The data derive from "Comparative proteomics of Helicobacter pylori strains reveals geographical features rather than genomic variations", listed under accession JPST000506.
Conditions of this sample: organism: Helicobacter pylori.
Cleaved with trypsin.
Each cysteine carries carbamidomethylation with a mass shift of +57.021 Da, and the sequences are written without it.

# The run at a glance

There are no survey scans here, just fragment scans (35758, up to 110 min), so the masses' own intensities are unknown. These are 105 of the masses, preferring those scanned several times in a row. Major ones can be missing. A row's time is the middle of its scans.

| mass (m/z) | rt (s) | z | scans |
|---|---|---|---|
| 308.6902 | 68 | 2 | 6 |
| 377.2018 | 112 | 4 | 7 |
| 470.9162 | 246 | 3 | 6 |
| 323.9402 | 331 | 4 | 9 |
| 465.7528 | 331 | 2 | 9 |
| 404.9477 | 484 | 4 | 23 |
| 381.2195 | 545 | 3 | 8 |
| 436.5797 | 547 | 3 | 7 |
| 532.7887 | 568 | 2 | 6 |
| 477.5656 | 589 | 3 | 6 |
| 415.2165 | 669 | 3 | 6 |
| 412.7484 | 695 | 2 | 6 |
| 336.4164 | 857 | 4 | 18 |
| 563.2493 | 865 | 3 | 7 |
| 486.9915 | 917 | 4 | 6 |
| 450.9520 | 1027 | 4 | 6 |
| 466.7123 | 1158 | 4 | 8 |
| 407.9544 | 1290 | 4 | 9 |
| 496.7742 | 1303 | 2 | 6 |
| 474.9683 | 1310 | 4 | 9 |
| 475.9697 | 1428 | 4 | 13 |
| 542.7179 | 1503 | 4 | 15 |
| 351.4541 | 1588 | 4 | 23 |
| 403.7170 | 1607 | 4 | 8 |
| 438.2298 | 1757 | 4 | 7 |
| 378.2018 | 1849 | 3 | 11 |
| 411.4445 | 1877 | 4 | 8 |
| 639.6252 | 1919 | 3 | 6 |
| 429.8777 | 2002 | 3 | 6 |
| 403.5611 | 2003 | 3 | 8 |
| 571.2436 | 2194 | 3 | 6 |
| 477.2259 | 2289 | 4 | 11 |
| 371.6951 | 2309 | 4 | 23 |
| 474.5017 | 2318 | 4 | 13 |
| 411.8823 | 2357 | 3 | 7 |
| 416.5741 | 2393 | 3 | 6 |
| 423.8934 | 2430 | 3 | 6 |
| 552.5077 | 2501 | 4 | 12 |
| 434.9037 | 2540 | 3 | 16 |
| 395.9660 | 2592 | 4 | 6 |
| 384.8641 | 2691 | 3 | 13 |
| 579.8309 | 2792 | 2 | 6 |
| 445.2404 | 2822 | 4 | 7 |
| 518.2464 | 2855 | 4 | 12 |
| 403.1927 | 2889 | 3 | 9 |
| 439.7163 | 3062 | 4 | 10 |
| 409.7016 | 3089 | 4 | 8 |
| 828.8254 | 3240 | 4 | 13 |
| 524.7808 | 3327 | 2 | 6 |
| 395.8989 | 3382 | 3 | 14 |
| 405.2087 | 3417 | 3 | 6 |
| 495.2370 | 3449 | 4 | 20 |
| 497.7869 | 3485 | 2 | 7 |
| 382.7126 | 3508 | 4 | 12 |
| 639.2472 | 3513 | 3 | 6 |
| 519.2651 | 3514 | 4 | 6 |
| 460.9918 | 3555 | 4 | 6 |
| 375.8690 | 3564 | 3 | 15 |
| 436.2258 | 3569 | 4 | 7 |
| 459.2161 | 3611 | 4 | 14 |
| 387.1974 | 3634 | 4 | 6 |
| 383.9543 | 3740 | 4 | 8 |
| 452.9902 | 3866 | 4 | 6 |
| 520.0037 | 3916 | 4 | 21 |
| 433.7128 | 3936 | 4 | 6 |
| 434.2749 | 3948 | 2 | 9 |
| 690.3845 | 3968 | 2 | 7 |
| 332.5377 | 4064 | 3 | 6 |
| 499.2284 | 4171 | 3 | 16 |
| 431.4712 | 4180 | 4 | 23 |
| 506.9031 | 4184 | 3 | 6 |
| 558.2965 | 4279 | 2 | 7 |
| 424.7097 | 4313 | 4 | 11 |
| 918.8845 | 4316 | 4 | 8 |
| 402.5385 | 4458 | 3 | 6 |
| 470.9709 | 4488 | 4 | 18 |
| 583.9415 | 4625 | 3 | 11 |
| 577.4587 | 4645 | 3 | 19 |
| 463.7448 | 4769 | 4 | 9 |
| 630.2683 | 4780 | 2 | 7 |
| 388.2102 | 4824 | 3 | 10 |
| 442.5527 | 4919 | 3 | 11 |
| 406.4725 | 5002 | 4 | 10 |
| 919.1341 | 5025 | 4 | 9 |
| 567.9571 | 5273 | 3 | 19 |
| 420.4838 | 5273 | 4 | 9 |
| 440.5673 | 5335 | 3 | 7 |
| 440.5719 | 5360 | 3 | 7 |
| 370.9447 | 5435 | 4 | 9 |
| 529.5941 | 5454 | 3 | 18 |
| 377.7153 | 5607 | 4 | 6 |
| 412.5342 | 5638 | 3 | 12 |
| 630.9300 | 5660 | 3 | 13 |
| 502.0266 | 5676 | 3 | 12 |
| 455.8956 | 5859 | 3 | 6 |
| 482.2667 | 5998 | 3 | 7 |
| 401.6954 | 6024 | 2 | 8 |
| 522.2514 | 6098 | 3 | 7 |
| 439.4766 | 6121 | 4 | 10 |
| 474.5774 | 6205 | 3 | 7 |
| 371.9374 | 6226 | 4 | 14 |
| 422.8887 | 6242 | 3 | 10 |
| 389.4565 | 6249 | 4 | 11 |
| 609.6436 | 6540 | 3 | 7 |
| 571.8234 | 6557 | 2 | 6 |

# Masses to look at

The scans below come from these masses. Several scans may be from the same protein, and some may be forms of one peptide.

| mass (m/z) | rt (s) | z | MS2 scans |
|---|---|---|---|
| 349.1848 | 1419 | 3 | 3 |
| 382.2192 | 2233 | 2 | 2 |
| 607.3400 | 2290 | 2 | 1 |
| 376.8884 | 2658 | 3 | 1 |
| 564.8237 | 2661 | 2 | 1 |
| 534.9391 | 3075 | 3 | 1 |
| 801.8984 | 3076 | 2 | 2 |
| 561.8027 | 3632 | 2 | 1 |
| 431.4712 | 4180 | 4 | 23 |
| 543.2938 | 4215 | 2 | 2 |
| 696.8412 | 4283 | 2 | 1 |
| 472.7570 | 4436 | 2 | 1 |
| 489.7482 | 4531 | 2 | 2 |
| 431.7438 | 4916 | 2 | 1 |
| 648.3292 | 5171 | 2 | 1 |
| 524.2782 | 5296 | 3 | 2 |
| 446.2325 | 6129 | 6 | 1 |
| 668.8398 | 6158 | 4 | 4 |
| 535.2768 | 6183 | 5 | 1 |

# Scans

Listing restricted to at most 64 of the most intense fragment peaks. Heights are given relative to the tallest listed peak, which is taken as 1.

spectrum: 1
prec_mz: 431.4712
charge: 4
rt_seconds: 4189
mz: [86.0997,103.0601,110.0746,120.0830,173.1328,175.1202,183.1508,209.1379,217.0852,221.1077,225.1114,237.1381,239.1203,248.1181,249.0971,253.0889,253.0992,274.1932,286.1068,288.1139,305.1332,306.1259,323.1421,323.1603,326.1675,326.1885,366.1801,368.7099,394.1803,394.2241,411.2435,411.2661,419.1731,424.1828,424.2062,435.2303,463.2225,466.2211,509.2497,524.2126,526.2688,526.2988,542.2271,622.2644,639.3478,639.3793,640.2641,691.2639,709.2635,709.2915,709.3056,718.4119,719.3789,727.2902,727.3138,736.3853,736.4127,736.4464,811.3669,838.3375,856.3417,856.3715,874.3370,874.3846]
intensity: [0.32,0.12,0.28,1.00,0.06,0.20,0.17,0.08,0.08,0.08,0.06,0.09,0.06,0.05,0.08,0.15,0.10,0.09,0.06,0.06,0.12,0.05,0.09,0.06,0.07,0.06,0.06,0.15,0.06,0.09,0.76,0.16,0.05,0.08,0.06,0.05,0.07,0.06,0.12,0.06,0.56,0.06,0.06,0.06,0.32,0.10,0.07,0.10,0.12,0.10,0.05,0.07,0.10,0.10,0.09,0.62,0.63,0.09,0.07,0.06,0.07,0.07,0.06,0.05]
Leading candidate: FGQHTSESIPIDHVR
How sure: 90%
Annotated peaks: 175.12 is y(1), 411.24 is y(3), 526.27 is y(4), 639.35 is y(5), 736.41 is y(6), 368.71 is y(6)++, 874.38 is b(8), 394.22 is y(3)-NH3, 509.25 is y(4)-NH3, 718.41 is y(6)-H2O, 719.38 is y(6)-NH3, 856.37 is b(8)-H2O, 366.18 is int. IDH, 120.08 is immonium F

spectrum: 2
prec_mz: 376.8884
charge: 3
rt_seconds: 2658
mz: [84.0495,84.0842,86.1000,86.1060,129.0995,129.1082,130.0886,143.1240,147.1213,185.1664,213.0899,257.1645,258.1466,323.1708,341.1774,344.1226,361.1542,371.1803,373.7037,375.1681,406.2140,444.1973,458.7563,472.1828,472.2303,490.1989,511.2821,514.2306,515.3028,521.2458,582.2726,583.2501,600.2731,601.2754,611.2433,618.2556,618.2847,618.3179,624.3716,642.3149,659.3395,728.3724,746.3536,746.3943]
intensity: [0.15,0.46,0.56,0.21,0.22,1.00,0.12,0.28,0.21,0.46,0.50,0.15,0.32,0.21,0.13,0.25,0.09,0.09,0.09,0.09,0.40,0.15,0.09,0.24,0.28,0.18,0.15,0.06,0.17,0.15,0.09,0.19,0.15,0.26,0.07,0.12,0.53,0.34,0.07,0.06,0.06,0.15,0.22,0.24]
Leading candidate: VIGIKPDMQK
How sure: 99%
Annotated peaks: 406.21 is y(3), 521.25 is y(4), 618.28 is y(5), 746.39 is y(6), 373.70 is y(6)++, 458.76 is y(8)++, 515.30 is y(9)++, 130.09 is y(1)-NH3, 257.16 is y(2)-H2O, 258.15 is y(2)-NH3, 600.27 is y(5)-H2O, 601.28 is y(5)-NH3, 728.37 is y(6)-H2O, 185.17 is a(2), 472.23 is int. KPDM, 86.10 is immonium L/I

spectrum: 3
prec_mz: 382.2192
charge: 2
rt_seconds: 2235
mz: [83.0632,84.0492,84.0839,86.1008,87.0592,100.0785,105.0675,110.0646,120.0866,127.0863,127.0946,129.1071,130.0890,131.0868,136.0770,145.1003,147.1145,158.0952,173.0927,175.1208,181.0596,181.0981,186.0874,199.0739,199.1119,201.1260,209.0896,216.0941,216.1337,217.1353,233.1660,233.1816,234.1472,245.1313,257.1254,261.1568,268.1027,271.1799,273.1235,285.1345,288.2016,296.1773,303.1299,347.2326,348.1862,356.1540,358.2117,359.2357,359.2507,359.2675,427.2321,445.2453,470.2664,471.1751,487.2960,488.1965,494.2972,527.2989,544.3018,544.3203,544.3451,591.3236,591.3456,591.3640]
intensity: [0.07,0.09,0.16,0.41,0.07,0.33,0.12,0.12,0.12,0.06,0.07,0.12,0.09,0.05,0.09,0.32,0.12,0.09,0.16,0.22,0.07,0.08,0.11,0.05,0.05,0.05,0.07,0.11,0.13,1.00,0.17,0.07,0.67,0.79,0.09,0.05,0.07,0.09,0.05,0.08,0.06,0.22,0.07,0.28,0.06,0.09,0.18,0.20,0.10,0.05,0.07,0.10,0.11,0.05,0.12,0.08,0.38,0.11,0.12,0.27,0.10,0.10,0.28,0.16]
Leading candidate: ATPFISK
How sure: 75%
Annotated peaks: 147.11 is y(1), 234.15 is y(2), 347.23 is y(3), 494.30 is y(4), 591.35 is y(5), 296.18 is y(5)++, 173.09 is b(2), 216.13 is y(2)-H2O, 358.21 is int. PFI, 445.25 is int. PFIS

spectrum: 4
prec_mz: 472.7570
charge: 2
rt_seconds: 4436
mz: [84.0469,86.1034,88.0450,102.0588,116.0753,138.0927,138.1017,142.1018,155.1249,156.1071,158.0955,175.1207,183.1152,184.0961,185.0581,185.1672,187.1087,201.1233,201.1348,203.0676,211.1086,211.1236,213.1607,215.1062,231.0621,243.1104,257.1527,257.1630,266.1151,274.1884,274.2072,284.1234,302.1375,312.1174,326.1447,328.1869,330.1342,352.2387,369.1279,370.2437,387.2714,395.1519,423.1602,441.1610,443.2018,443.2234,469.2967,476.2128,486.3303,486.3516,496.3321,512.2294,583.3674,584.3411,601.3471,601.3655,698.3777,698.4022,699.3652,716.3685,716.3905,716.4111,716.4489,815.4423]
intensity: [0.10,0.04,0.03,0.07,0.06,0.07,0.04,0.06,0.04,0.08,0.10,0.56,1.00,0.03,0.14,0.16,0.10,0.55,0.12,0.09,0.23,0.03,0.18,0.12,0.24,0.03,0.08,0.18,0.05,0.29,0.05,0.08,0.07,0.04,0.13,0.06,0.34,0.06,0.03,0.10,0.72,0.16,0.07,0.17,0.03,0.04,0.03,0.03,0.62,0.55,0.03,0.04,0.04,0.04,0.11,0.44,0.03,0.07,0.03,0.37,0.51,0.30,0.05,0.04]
Leading candidate: EVDDVLVR
How sure: 99%
Annotated peaks: 175.12 is y(1), 274.19 is y(2), 387.27 is y(3), 486.33 is y(4), 601.37 is y(5), 716.39 is y(6), 158.10 is y(1)-NH3, 257.16 is y(2)-NH3, 370.24 is y(3)-NH3, 583.37 is y(5)-H2O, 584.34 is y(5)-NH3, 698.38 is y(6)-H2O, 699.37 is y(6)-NH3, 211.11 is b(2)-H2O, 441.16 is b(4)-H2O, 201.12 is a(2), 203.07 is int. DD-CO, 213.16 is int. VL, 231.06 is int. DD, 328.19 is int. DVL

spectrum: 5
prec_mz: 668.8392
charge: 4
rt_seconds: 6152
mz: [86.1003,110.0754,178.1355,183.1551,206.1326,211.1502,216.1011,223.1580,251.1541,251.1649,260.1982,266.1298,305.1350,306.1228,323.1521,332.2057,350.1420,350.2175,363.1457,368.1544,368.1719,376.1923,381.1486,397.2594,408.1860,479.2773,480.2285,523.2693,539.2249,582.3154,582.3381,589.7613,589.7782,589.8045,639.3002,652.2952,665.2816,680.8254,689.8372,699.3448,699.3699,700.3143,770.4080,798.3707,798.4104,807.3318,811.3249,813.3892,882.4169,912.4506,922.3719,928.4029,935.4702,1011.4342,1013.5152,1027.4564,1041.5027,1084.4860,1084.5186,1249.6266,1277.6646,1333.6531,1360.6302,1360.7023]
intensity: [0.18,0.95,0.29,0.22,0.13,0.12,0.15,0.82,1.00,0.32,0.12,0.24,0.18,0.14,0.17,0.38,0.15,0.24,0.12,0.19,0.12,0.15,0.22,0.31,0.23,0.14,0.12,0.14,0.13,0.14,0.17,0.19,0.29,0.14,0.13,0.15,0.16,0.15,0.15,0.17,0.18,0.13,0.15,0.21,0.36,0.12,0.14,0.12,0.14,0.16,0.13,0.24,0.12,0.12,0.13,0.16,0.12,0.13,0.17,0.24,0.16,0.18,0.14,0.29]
Leading candidate: HLVEYGVHQDVTPIATNTDGQHLK
How sure: 99%
Annotated peaks: 260.20 is y(2), 397.26 is y(3), 582.34 is y(5), 912.45 is y(8), 1013.52 is y(9), 1084.52 is y(10), 251.15 is b(2), 350.22 is b(3), 699.34 is b(6), 798.41 is b(7), 935.47 is b(8), 589.78 is b(10)++, 689.84 is b(12)++, 1277.66 is y(12)-NH3, 332.21 is b(3)-H2O, 523.27 is b(9)-H2O++, 680.83 is b(12)-H2O++, 223.16 is a(2), 381.15 is int. HQD

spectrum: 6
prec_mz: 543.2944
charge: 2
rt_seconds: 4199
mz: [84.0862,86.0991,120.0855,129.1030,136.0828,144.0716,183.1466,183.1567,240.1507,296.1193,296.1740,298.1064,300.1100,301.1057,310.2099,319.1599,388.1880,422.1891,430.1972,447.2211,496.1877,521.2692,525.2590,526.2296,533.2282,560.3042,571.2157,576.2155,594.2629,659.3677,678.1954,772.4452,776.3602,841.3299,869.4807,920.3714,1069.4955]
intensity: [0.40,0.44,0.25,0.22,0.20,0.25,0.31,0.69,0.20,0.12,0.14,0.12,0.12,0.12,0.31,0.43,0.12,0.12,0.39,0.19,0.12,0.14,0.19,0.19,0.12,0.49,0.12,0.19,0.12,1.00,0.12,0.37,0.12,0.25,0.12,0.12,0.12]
Leading candidate: DTPIVLQGDK
How sure: 99%
Annotated peaks: 319.16 is y(3), 447.22 is y(4), 560.30 is y(5), 659.37 is y(6), 772.45 is y(7), 129.10 is y(1)-H2O, 430.20 is y(4)-NH3, 296.12 is b(3)-H2O, 310.21 is int. PIV, 86.10 is immonium L/I

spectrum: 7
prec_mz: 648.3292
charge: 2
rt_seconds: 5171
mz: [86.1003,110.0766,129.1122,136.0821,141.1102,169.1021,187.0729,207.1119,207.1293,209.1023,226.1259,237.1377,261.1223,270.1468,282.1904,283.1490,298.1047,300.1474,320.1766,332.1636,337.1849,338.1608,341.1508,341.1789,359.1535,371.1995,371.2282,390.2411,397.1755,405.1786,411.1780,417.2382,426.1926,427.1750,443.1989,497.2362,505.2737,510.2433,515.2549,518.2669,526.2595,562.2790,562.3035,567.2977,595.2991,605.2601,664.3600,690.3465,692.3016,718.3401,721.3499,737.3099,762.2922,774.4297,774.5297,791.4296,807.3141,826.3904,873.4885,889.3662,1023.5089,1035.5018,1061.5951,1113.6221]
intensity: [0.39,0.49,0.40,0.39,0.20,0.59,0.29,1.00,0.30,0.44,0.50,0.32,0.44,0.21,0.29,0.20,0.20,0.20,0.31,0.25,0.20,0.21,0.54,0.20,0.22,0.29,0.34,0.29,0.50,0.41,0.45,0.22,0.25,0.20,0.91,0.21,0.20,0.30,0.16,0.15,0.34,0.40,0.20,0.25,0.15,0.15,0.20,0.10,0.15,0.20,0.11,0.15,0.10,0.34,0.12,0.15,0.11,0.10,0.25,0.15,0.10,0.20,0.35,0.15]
Leading candidate: SFSTVLVGDKDK
How sure: 90%
Annotated peaks: 390.24 is y(3), 562.28 is y(5), 774.43 is y(7), 873.49 is y(8), 1061.60 is y(10), 791.43 is b(8), 405.18 is b(4)-H2O, 207.11 is a(2)

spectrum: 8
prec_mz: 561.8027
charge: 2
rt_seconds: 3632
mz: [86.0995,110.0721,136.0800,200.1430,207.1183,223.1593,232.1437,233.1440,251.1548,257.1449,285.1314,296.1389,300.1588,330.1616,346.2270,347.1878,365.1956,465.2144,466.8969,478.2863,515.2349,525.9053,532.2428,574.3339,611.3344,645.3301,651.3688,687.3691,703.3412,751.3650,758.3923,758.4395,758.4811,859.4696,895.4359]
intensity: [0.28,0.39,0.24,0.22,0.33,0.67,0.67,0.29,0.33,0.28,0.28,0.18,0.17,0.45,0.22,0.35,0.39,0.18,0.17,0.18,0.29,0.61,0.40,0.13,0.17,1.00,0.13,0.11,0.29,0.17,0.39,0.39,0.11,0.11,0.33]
Leading candidate: NLHILQGDGR
How sure: 90%
Annotated peaks: 232.14 is y(2), 532.24 is y(5), 645.33 is y(6), 365.20 is b(3), 478.29 is b(4), 347.19 is b(3)-H2O, 574.33 is b(5)-NH3, 758.44 is b(7)-H2O, 200.14 is a(2), 86.10 is immonium L/I, 110.07 is immonium H

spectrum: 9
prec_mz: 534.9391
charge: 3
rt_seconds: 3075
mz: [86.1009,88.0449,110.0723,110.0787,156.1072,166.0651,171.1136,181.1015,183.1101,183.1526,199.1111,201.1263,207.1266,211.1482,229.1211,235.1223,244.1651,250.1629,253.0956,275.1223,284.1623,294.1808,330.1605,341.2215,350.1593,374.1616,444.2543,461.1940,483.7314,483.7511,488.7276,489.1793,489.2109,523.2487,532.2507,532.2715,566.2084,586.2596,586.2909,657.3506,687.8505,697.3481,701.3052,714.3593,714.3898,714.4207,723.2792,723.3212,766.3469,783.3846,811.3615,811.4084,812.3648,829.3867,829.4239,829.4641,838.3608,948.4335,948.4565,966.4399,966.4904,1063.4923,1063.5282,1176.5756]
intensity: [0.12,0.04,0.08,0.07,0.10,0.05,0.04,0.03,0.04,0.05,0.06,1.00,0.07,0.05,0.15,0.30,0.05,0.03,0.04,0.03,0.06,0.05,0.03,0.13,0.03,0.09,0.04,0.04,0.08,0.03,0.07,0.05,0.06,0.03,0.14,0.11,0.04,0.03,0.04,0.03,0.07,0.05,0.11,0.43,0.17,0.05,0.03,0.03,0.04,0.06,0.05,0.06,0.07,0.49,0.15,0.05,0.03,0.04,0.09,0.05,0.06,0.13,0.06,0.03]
Leading candidate: DITPLPHN[Deamidated]GCRPPK
How sure: 99%
Annotated peaks: 244.17 is y(2), 341.22 is y(3), 171.11 is y(3)++, 657.35 is y(5), 714.36 is y(6), 829.39 is y(7), 966.44 is y(8), 483.73 is y(8)++, 1063.49 is y(9), 532.25 is y(9)++, 1176.58 is y(10), 687.85 is y(12)++, 229.12 is b(2), 330.16 is b(3), 697.35 is y(6)-NH3, 812.36 is y(7)-NH3, 201.13 is a(2), 110.07 is immonium H

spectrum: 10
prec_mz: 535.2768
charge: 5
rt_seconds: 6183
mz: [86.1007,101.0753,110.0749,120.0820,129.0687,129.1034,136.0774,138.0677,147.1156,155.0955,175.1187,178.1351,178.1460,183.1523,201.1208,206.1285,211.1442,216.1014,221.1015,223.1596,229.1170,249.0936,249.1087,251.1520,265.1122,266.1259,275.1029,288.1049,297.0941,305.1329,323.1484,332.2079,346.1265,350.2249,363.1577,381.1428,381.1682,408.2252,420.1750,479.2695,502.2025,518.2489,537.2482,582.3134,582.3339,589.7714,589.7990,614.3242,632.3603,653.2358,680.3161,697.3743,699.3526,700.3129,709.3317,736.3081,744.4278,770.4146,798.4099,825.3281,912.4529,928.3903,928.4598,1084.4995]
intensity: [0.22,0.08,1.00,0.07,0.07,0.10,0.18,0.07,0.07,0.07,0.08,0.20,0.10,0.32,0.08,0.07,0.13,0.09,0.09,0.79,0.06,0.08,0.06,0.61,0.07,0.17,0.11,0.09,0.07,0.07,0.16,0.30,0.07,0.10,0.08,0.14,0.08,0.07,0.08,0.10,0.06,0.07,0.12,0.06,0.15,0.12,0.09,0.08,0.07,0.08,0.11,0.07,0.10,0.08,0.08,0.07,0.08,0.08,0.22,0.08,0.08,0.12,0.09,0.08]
The same neutral mass as scan 5, in a different charge state. Recurring here: scan 5's b(2), b(3), b(6), b(7), b(10)++, y(5) and y(8).
Leading candidate: HLVEYGVHQDVTPIATNTDGQHLK
How sure: 90%
Annotated peaks: 147.12 is y(1), 582.33 is y(5), 697.37 is y(6), 912.45 is y(8), 251.15 is b(2), 350.22 is b(3), 479.27 is b(4), 699.35 is b(6), 798.41 is b(7), 589.77 is b(10)++, 129.10 is y(1)-H2O, 332.21 is b(3)-H2O, 223.16 is a(2), 323.15 is int. GQH, 110.07 is immonium H, 136.08 is immonium Y

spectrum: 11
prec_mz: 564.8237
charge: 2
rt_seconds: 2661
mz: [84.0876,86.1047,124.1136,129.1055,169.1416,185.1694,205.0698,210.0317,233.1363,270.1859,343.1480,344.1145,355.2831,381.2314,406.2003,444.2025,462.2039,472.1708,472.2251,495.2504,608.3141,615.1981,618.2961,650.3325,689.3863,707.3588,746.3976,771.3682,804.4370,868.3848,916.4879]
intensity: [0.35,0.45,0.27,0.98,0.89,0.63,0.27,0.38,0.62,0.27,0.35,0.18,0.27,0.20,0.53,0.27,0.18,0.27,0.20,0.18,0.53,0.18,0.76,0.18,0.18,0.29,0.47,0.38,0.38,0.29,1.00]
Leading candidate: VIGIKPDMQK
How sure: 90%
Annotated peaks: 618.30 is y(5), 746.40 is y(6), 916.49 is y(8), 270.19 is b(3), 472.23 is int. KPDM

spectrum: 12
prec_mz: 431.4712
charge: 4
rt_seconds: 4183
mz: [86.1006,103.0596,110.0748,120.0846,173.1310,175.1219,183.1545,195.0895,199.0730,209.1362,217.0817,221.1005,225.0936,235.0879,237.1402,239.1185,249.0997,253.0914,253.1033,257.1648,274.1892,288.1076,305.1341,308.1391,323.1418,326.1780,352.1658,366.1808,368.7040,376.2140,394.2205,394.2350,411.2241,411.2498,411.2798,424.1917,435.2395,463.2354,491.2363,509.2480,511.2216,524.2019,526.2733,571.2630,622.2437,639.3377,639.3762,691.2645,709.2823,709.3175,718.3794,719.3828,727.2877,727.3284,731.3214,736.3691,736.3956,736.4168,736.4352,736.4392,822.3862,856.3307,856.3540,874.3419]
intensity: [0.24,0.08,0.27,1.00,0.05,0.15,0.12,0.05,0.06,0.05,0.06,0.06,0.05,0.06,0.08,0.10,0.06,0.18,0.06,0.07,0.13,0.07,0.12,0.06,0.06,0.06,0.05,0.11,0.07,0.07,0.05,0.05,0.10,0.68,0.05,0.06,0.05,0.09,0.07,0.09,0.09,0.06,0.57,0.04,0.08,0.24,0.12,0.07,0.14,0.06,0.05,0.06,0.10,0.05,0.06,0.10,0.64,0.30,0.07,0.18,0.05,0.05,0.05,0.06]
Same precursor as scan 1 and at about the same time. Shared peaks include that scan's y(1), y(3), y(4), y(6) and y(6)++.
Leading candidate: FGQHTSESIPIDHVR
How sure: 90%
Annotated peaks: 175.12 is y(1), 274.19 is y(2), 411.25 is y(3), 526.27 is y(4), 736.42 is y(6), 368.70 is y(6)++, 571.26 is b(5), 257.16 is y(2)-NH3, 394.22 is y(3)-NH3, 509.25 is y(4)-NH3, 719.38 is y(6)-NH3, 856.35 is b(8)-H2O, 352.17 is int. DHV, 366.18 is int. IDH, 463.24 is int. PIDH, 110.07 is immonium H, 120.08 is immonium F

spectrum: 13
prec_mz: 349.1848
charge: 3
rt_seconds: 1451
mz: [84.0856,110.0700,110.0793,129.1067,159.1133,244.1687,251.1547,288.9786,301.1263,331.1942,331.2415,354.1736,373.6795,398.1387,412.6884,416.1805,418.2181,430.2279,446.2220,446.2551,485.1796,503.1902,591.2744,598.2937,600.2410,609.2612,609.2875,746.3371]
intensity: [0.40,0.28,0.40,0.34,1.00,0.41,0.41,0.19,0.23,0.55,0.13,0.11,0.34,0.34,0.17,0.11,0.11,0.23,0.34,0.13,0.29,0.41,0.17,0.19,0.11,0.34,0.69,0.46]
Leading candidate: SVLHYDSPK
How sure: 99%
Annotated peaks: 244.17 is y(2), 331.19 is y(3), 446.22 is y(4), 609.29 is y(5), 746.34 is y(6), 373.68 is y(6)++, 591.27 is y(5)-H2O, 159.11 is a(2), 301.13 is int. HY, 503.19 is int. HYDS, 110.07 is immonium H

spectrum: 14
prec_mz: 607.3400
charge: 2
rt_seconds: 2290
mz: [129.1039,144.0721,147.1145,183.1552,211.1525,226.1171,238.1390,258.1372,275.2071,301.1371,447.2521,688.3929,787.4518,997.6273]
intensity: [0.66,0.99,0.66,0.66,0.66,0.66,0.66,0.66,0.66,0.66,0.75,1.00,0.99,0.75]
Compared with scan 6, the neutral mass is about 128.09 Da heavier. Shifted by that mass: that scan's y(3) to 447.25 (y(4) here), y(5) to 688.39 (y(6) here), y(6) to 787.45 (y(7) here).
Leading candidate: DTPIVLQGDKK
How sure: 99%
Annotated peaks: 147.11 is y(1), 275.21 is y(2), 447.25 is y(4), 688.39 is y(6), 787.45 is y(7)

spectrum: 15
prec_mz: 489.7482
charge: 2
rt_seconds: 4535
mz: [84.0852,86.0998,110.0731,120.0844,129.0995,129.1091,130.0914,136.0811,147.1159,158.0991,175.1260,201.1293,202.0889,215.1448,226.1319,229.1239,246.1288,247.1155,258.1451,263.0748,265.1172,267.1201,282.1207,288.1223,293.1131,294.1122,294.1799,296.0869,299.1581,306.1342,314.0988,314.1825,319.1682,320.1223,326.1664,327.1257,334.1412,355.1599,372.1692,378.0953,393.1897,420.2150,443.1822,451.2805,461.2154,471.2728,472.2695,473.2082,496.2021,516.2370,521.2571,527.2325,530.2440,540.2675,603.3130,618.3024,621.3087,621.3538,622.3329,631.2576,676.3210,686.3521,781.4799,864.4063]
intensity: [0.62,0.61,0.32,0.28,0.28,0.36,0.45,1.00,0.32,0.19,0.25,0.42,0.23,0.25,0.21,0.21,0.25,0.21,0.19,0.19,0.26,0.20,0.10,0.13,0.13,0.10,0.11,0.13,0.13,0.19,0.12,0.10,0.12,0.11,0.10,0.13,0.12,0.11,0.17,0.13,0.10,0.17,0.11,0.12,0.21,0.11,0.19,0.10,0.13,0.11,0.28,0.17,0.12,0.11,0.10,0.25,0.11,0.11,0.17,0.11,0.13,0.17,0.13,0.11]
Leading candidate: unidentified

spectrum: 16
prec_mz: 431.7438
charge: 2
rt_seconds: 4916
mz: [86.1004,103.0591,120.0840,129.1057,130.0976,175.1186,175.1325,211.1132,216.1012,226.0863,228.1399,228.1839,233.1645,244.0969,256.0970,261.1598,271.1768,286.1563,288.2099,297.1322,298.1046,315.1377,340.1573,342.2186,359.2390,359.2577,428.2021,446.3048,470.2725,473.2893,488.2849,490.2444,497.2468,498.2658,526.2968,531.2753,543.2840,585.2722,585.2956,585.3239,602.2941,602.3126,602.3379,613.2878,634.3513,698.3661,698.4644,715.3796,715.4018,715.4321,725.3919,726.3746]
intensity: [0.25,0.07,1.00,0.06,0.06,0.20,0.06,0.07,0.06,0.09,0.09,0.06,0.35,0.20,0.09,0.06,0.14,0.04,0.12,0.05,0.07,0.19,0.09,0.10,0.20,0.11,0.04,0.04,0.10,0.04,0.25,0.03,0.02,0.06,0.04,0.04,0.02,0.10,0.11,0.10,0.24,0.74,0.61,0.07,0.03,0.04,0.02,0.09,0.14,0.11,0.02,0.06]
Leading candidate: FLNEALR
How sure: 80%
Annotated peaks: 175.12 is y(1), 359.24 is y(3), 488.28 is y(4), 715.40 is y(6), 261.16 is b(2), 271.18 is y(2)-NH3, 342.22 is y(3)-NH3, 470.27 is y(4)-H2O, 585.30 is y(5)-NH3, 233.16 is a(2)

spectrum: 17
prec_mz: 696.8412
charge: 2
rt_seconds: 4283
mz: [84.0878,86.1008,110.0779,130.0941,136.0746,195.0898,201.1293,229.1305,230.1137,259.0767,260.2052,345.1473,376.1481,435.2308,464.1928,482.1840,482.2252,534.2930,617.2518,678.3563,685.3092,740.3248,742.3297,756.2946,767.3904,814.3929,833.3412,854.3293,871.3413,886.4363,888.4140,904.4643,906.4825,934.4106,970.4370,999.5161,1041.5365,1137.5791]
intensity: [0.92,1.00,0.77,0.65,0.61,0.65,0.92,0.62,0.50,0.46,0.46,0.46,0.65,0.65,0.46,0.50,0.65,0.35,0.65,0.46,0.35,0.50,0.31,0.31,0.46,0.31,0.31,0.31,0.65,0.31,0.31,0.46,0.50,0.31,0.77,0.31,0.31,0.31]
Leading candidate: VEM[Oxidation]IHTQDYIK
How sure: 90%
Annotated peaks: 767.39 is y(6), 904.46 is y(7), 376.15 is b(3), 970.44 is b(8), 886.44 is y(7)-H2O, 999.52 is y(8)-H2O, 136.07 is immonium Y

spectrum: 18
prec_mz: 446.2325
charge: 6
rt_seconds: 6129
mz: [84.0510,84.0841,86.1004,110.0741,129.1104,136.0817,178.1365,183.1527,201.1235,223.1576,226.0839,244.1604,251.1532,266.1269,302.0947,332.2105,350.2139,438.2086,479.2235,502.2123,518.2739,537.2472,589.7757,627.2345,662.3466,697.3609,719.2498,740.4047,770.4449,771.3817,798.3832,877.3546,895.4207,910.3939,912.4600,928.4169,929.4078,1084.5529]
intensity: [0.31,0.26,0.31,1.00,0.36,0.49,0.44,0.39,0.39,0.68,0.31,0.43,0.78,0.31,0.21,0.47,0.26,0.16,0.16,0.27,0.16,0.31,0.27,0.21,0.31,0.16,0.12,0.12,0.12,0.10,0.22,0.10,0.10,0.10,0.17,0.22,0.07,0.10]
Same neutral mass as scan 10, at another charge. Shared peaks include that scan's b(2), b(10)++, y(6) and y(8).
Leading candidate: HLVEYGVHQDVTPIATNTDGQHLK
How sure: 90%
Annotated peaks: 697.36 is y(6), 912.46 is y(8), 1084.55 is y(10), 251.15 is b(2), 350.21 is b(3), 589.78 is b(10)++, 895.42 is y(8)-NH3, 332.21 is b(3)-H2O, 223.16 is a(2), 110.07 is immonium H

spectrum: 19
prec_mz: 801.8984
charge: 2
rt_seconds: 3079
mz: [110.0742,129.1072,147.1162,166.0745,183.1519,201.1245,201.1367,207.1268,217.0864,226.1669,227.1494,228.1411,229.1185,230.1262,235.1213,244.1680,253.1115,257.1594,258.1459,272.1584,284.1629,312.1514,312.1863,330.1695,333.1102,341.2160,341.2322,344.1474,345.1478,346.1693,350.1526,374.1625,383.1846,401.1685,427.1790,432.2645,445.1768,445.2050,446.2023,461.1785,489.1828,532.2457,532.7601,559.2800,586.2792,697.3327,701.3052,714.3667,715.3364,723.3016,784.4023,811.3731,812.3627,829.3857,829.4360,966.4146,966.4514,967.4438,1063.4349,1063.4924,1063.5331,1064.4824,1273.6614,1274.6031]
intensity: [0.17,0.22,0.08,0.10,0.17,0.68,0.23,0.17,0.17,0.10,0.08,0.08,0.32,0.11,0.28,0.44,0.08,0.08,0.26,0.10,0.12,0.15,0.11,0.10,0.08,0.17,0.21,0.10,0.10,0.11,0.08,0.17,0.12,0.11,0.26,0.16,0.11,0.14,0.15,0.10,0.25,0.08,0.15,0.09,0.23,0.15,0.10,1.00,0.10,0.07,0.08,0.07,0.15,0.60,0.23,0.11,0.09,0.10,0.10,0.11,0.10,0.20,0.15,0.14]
Same neutral mass as scan 9, at another charge and at about the same time. Recurring here: that scan's b(3), y(2), y(3), y(6), y(7), y(8), y(9) and y(9)++.
Leading candidate: DITPLPHN[Deamidated]GCRPPK
How sure: 99%
Annotated peaks: 244.17 is y(2), 341.22 is y(3), 714.37 is y(6), 829.39 is y(7), 966.45 is y(8), 1063.49 is y(9), 532.25 is y(9)++, 1273.66 is y(11), 229.12 is b(2), 330.17 is b(3), 697.33 is y(6)-NH3, 812.36 is y(7)-NH3, 312.15 is b(3)-H2O, 201.12 is a(2), 489.18 is int. N[Deamidated]GCR, 110.07 is immonium H

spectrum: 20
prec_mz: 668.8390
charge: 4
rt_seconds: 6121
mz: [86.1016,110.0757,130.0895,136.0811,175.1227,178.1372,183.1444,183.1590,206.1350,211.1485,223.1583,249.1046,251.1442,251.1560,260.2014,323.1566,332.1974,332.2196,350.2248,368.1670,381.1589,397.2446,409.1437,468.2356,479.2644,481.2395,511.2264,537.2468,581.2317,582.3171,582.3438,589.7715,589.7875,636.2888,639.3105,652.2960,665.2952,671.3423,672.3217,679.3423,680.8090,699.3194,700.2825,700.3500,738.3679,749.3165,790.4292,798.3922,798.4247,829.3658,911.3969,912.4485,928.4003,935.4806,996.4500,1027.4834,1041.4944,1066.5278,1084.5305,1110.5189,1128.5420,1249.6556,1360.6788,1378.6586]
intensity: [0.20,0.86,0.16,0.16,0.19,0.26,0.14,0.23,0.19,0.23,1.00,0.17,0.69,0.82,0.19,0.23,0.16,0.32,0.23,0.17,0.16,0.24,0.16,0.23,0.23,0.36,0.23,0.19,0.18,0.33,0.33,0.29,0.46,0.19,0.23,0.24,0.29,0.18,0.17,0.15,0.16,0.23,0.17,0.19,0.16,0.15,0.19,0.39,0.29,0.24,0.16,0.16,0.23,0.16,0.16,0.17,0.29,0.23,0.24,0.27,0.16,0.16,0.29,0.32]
The same precursor as scan 5. Recurring here: that scan's b(3), b(7), b(8), b(10)++, y(2), y(5), y(8) and y(10).
Leading candidate: HLVEYGVHQDVTPIATNTDGQHLK
How sure: 99%
Annotated peaks: 260.20 is y(2), 582.34 is y(5), 912.45 is y(8), 1084.53 is y(10), 251.16 is b(2), 350.22 is b(3), 479.26 is b(4), 798.42 is b(7), 935.48 is b(8), 468.24 is b(8)++, 589.79 is b(10)++, 639.31 is b(11)++, 1378.66 is b(12), 738.37 is b(13)++, 130.09 is y(1)-NH3, 679.34 is y(6)-H2O, 1066.53 is y(10)-H2O, 1360.68 is b(12)-H2O, 223.16 is a(2)

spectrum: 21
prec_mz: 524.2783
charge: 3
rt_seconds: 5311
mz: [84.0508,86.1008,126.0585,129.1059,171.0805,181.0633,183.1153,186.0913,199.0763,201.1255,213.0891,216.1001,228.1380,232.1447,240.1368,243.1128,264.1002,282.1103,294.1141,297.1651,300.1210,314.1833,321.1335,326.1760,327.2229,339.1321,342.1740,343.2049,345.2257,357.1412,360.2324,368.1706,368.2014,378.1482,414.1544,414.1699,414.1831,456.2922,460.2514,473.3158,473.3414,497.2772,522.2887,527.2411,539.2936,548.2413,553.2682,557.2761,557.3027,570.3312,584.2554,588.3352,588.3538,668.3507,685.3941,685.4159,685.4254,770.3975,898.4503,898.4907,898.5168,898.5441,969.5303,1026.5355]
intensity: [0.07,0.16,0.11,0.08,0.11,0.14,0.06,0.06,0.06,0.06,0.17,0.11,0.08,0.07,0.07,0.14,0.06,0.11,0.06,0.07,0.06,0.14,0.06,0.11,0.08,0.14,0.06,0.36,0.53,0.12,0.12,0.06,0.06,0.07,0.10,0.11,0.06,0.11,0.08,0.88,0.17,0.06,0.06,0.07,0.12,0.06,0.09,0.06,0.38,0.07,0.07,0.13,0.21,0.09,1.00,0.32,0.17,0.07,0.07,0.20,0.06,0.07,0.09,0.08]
Leading candidate: ESTGGLGAGGVPDIGRK
How sure: 90%
Annotated peaks: 360.23 is y(3), 473.32 is y(4), 588.35 is y(5), 685.39 is y(6), 343.20 is y(6)++, 898.52 is y(9), 969.53 is y(10), 570.33 is y(12)++, 456.29 is y(4)-NH3, 300.12 is b(3)-H2O, 357.14 is b(4)-H2O, 414.15 is b(5)-H2O, 527.24 is b(6)-H2O, 539.29 is int. PDIGR

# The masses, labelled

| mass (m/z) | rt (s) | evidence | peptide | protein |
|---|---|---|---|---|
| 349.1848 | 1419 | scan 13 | SVLHYDSPK | plsX |
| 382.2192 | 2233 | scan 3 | ATPFISK (uncertain) | plsX, if the peptide is right |
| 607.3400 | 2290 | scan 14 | DTPIVLQGDKK | Biopolymer transporter ExbD (A0A0K9MPI7) |
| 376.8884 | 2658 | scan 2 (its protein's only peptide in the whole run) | VIGIKPDMQK | Zinc metalloprotease (A0AAX0RI86) (rests on one peptide) |
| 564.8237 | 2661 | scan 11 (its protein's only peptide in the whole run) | VIGIKPDMQK | Zinc metalloprotease (A0AAX0RI86) (rests on one peptide) |
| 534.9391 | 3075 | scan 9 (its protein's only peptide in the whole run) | DITPLPHN[Deamidated]GCRPPK | rpsK (rests on one peptide) |
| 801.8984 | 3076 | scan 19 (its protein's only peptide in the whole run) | DITPLPHN[Deamidated]GCRPPK | rpsK (rests on one peptide) |
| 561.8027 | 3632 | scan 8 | NLHILQGDGR | trmB |
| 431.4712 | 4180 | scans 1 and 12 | FGQHTSESIPIDHVR | a variant or close relative of ftsZ |
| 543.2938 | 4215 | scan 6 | DTPIVLQGDK | Biopolymer transporter ExbD (A0A0K9MPI7) |
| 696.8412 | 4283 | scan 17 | VEM[Oxidation]IHTQDYIK | plsX |
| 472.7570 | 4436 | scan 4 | EVDDVLVR | ftsZ |
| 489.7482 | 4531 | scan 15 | unlabelled | - |
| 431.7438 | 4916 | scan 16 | FLNEALR (uncertain) | trmB, if the peptide is right |
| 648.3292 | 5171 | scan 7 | SFSTVLVGDKDK | plsX |
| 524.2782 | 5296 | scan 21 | ESTGGLGAGGVPDIGRK | a variant or close relative of ftsZ |
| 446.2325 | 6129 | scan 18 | HLVEYGVHQDVTPIATNTDGQHLK | ftsZ |
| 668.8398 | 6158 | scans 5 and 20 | HLVEYGVHQDVTPIATNTDGQHLK | ftsZ |
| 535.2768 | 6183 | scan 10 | HLVEYGVHQDVTPIATNTDGQHLK | ftsZ |

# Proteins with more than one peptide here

- Scans 1, 4, 5, 10, 12, 18, 20 and 21: 4 peptides of Cell division protein FtsZ (ftsZ, P56097) or of its close relatives.
- Scans 6 and 14: 2 peptides of Biopolymer transporter ExbD (F7218_03230, A0A0K9MPI7). These scans cover residues 90-100 of its 133 residues.
- Scans 7, 13 and 17: 3 peptides of Phosphate acyltransferase (plsX, O24993). These scans cover residues 29-40, 53-63 and 162-170 of its 337 residues. Scan 3 may belong here too.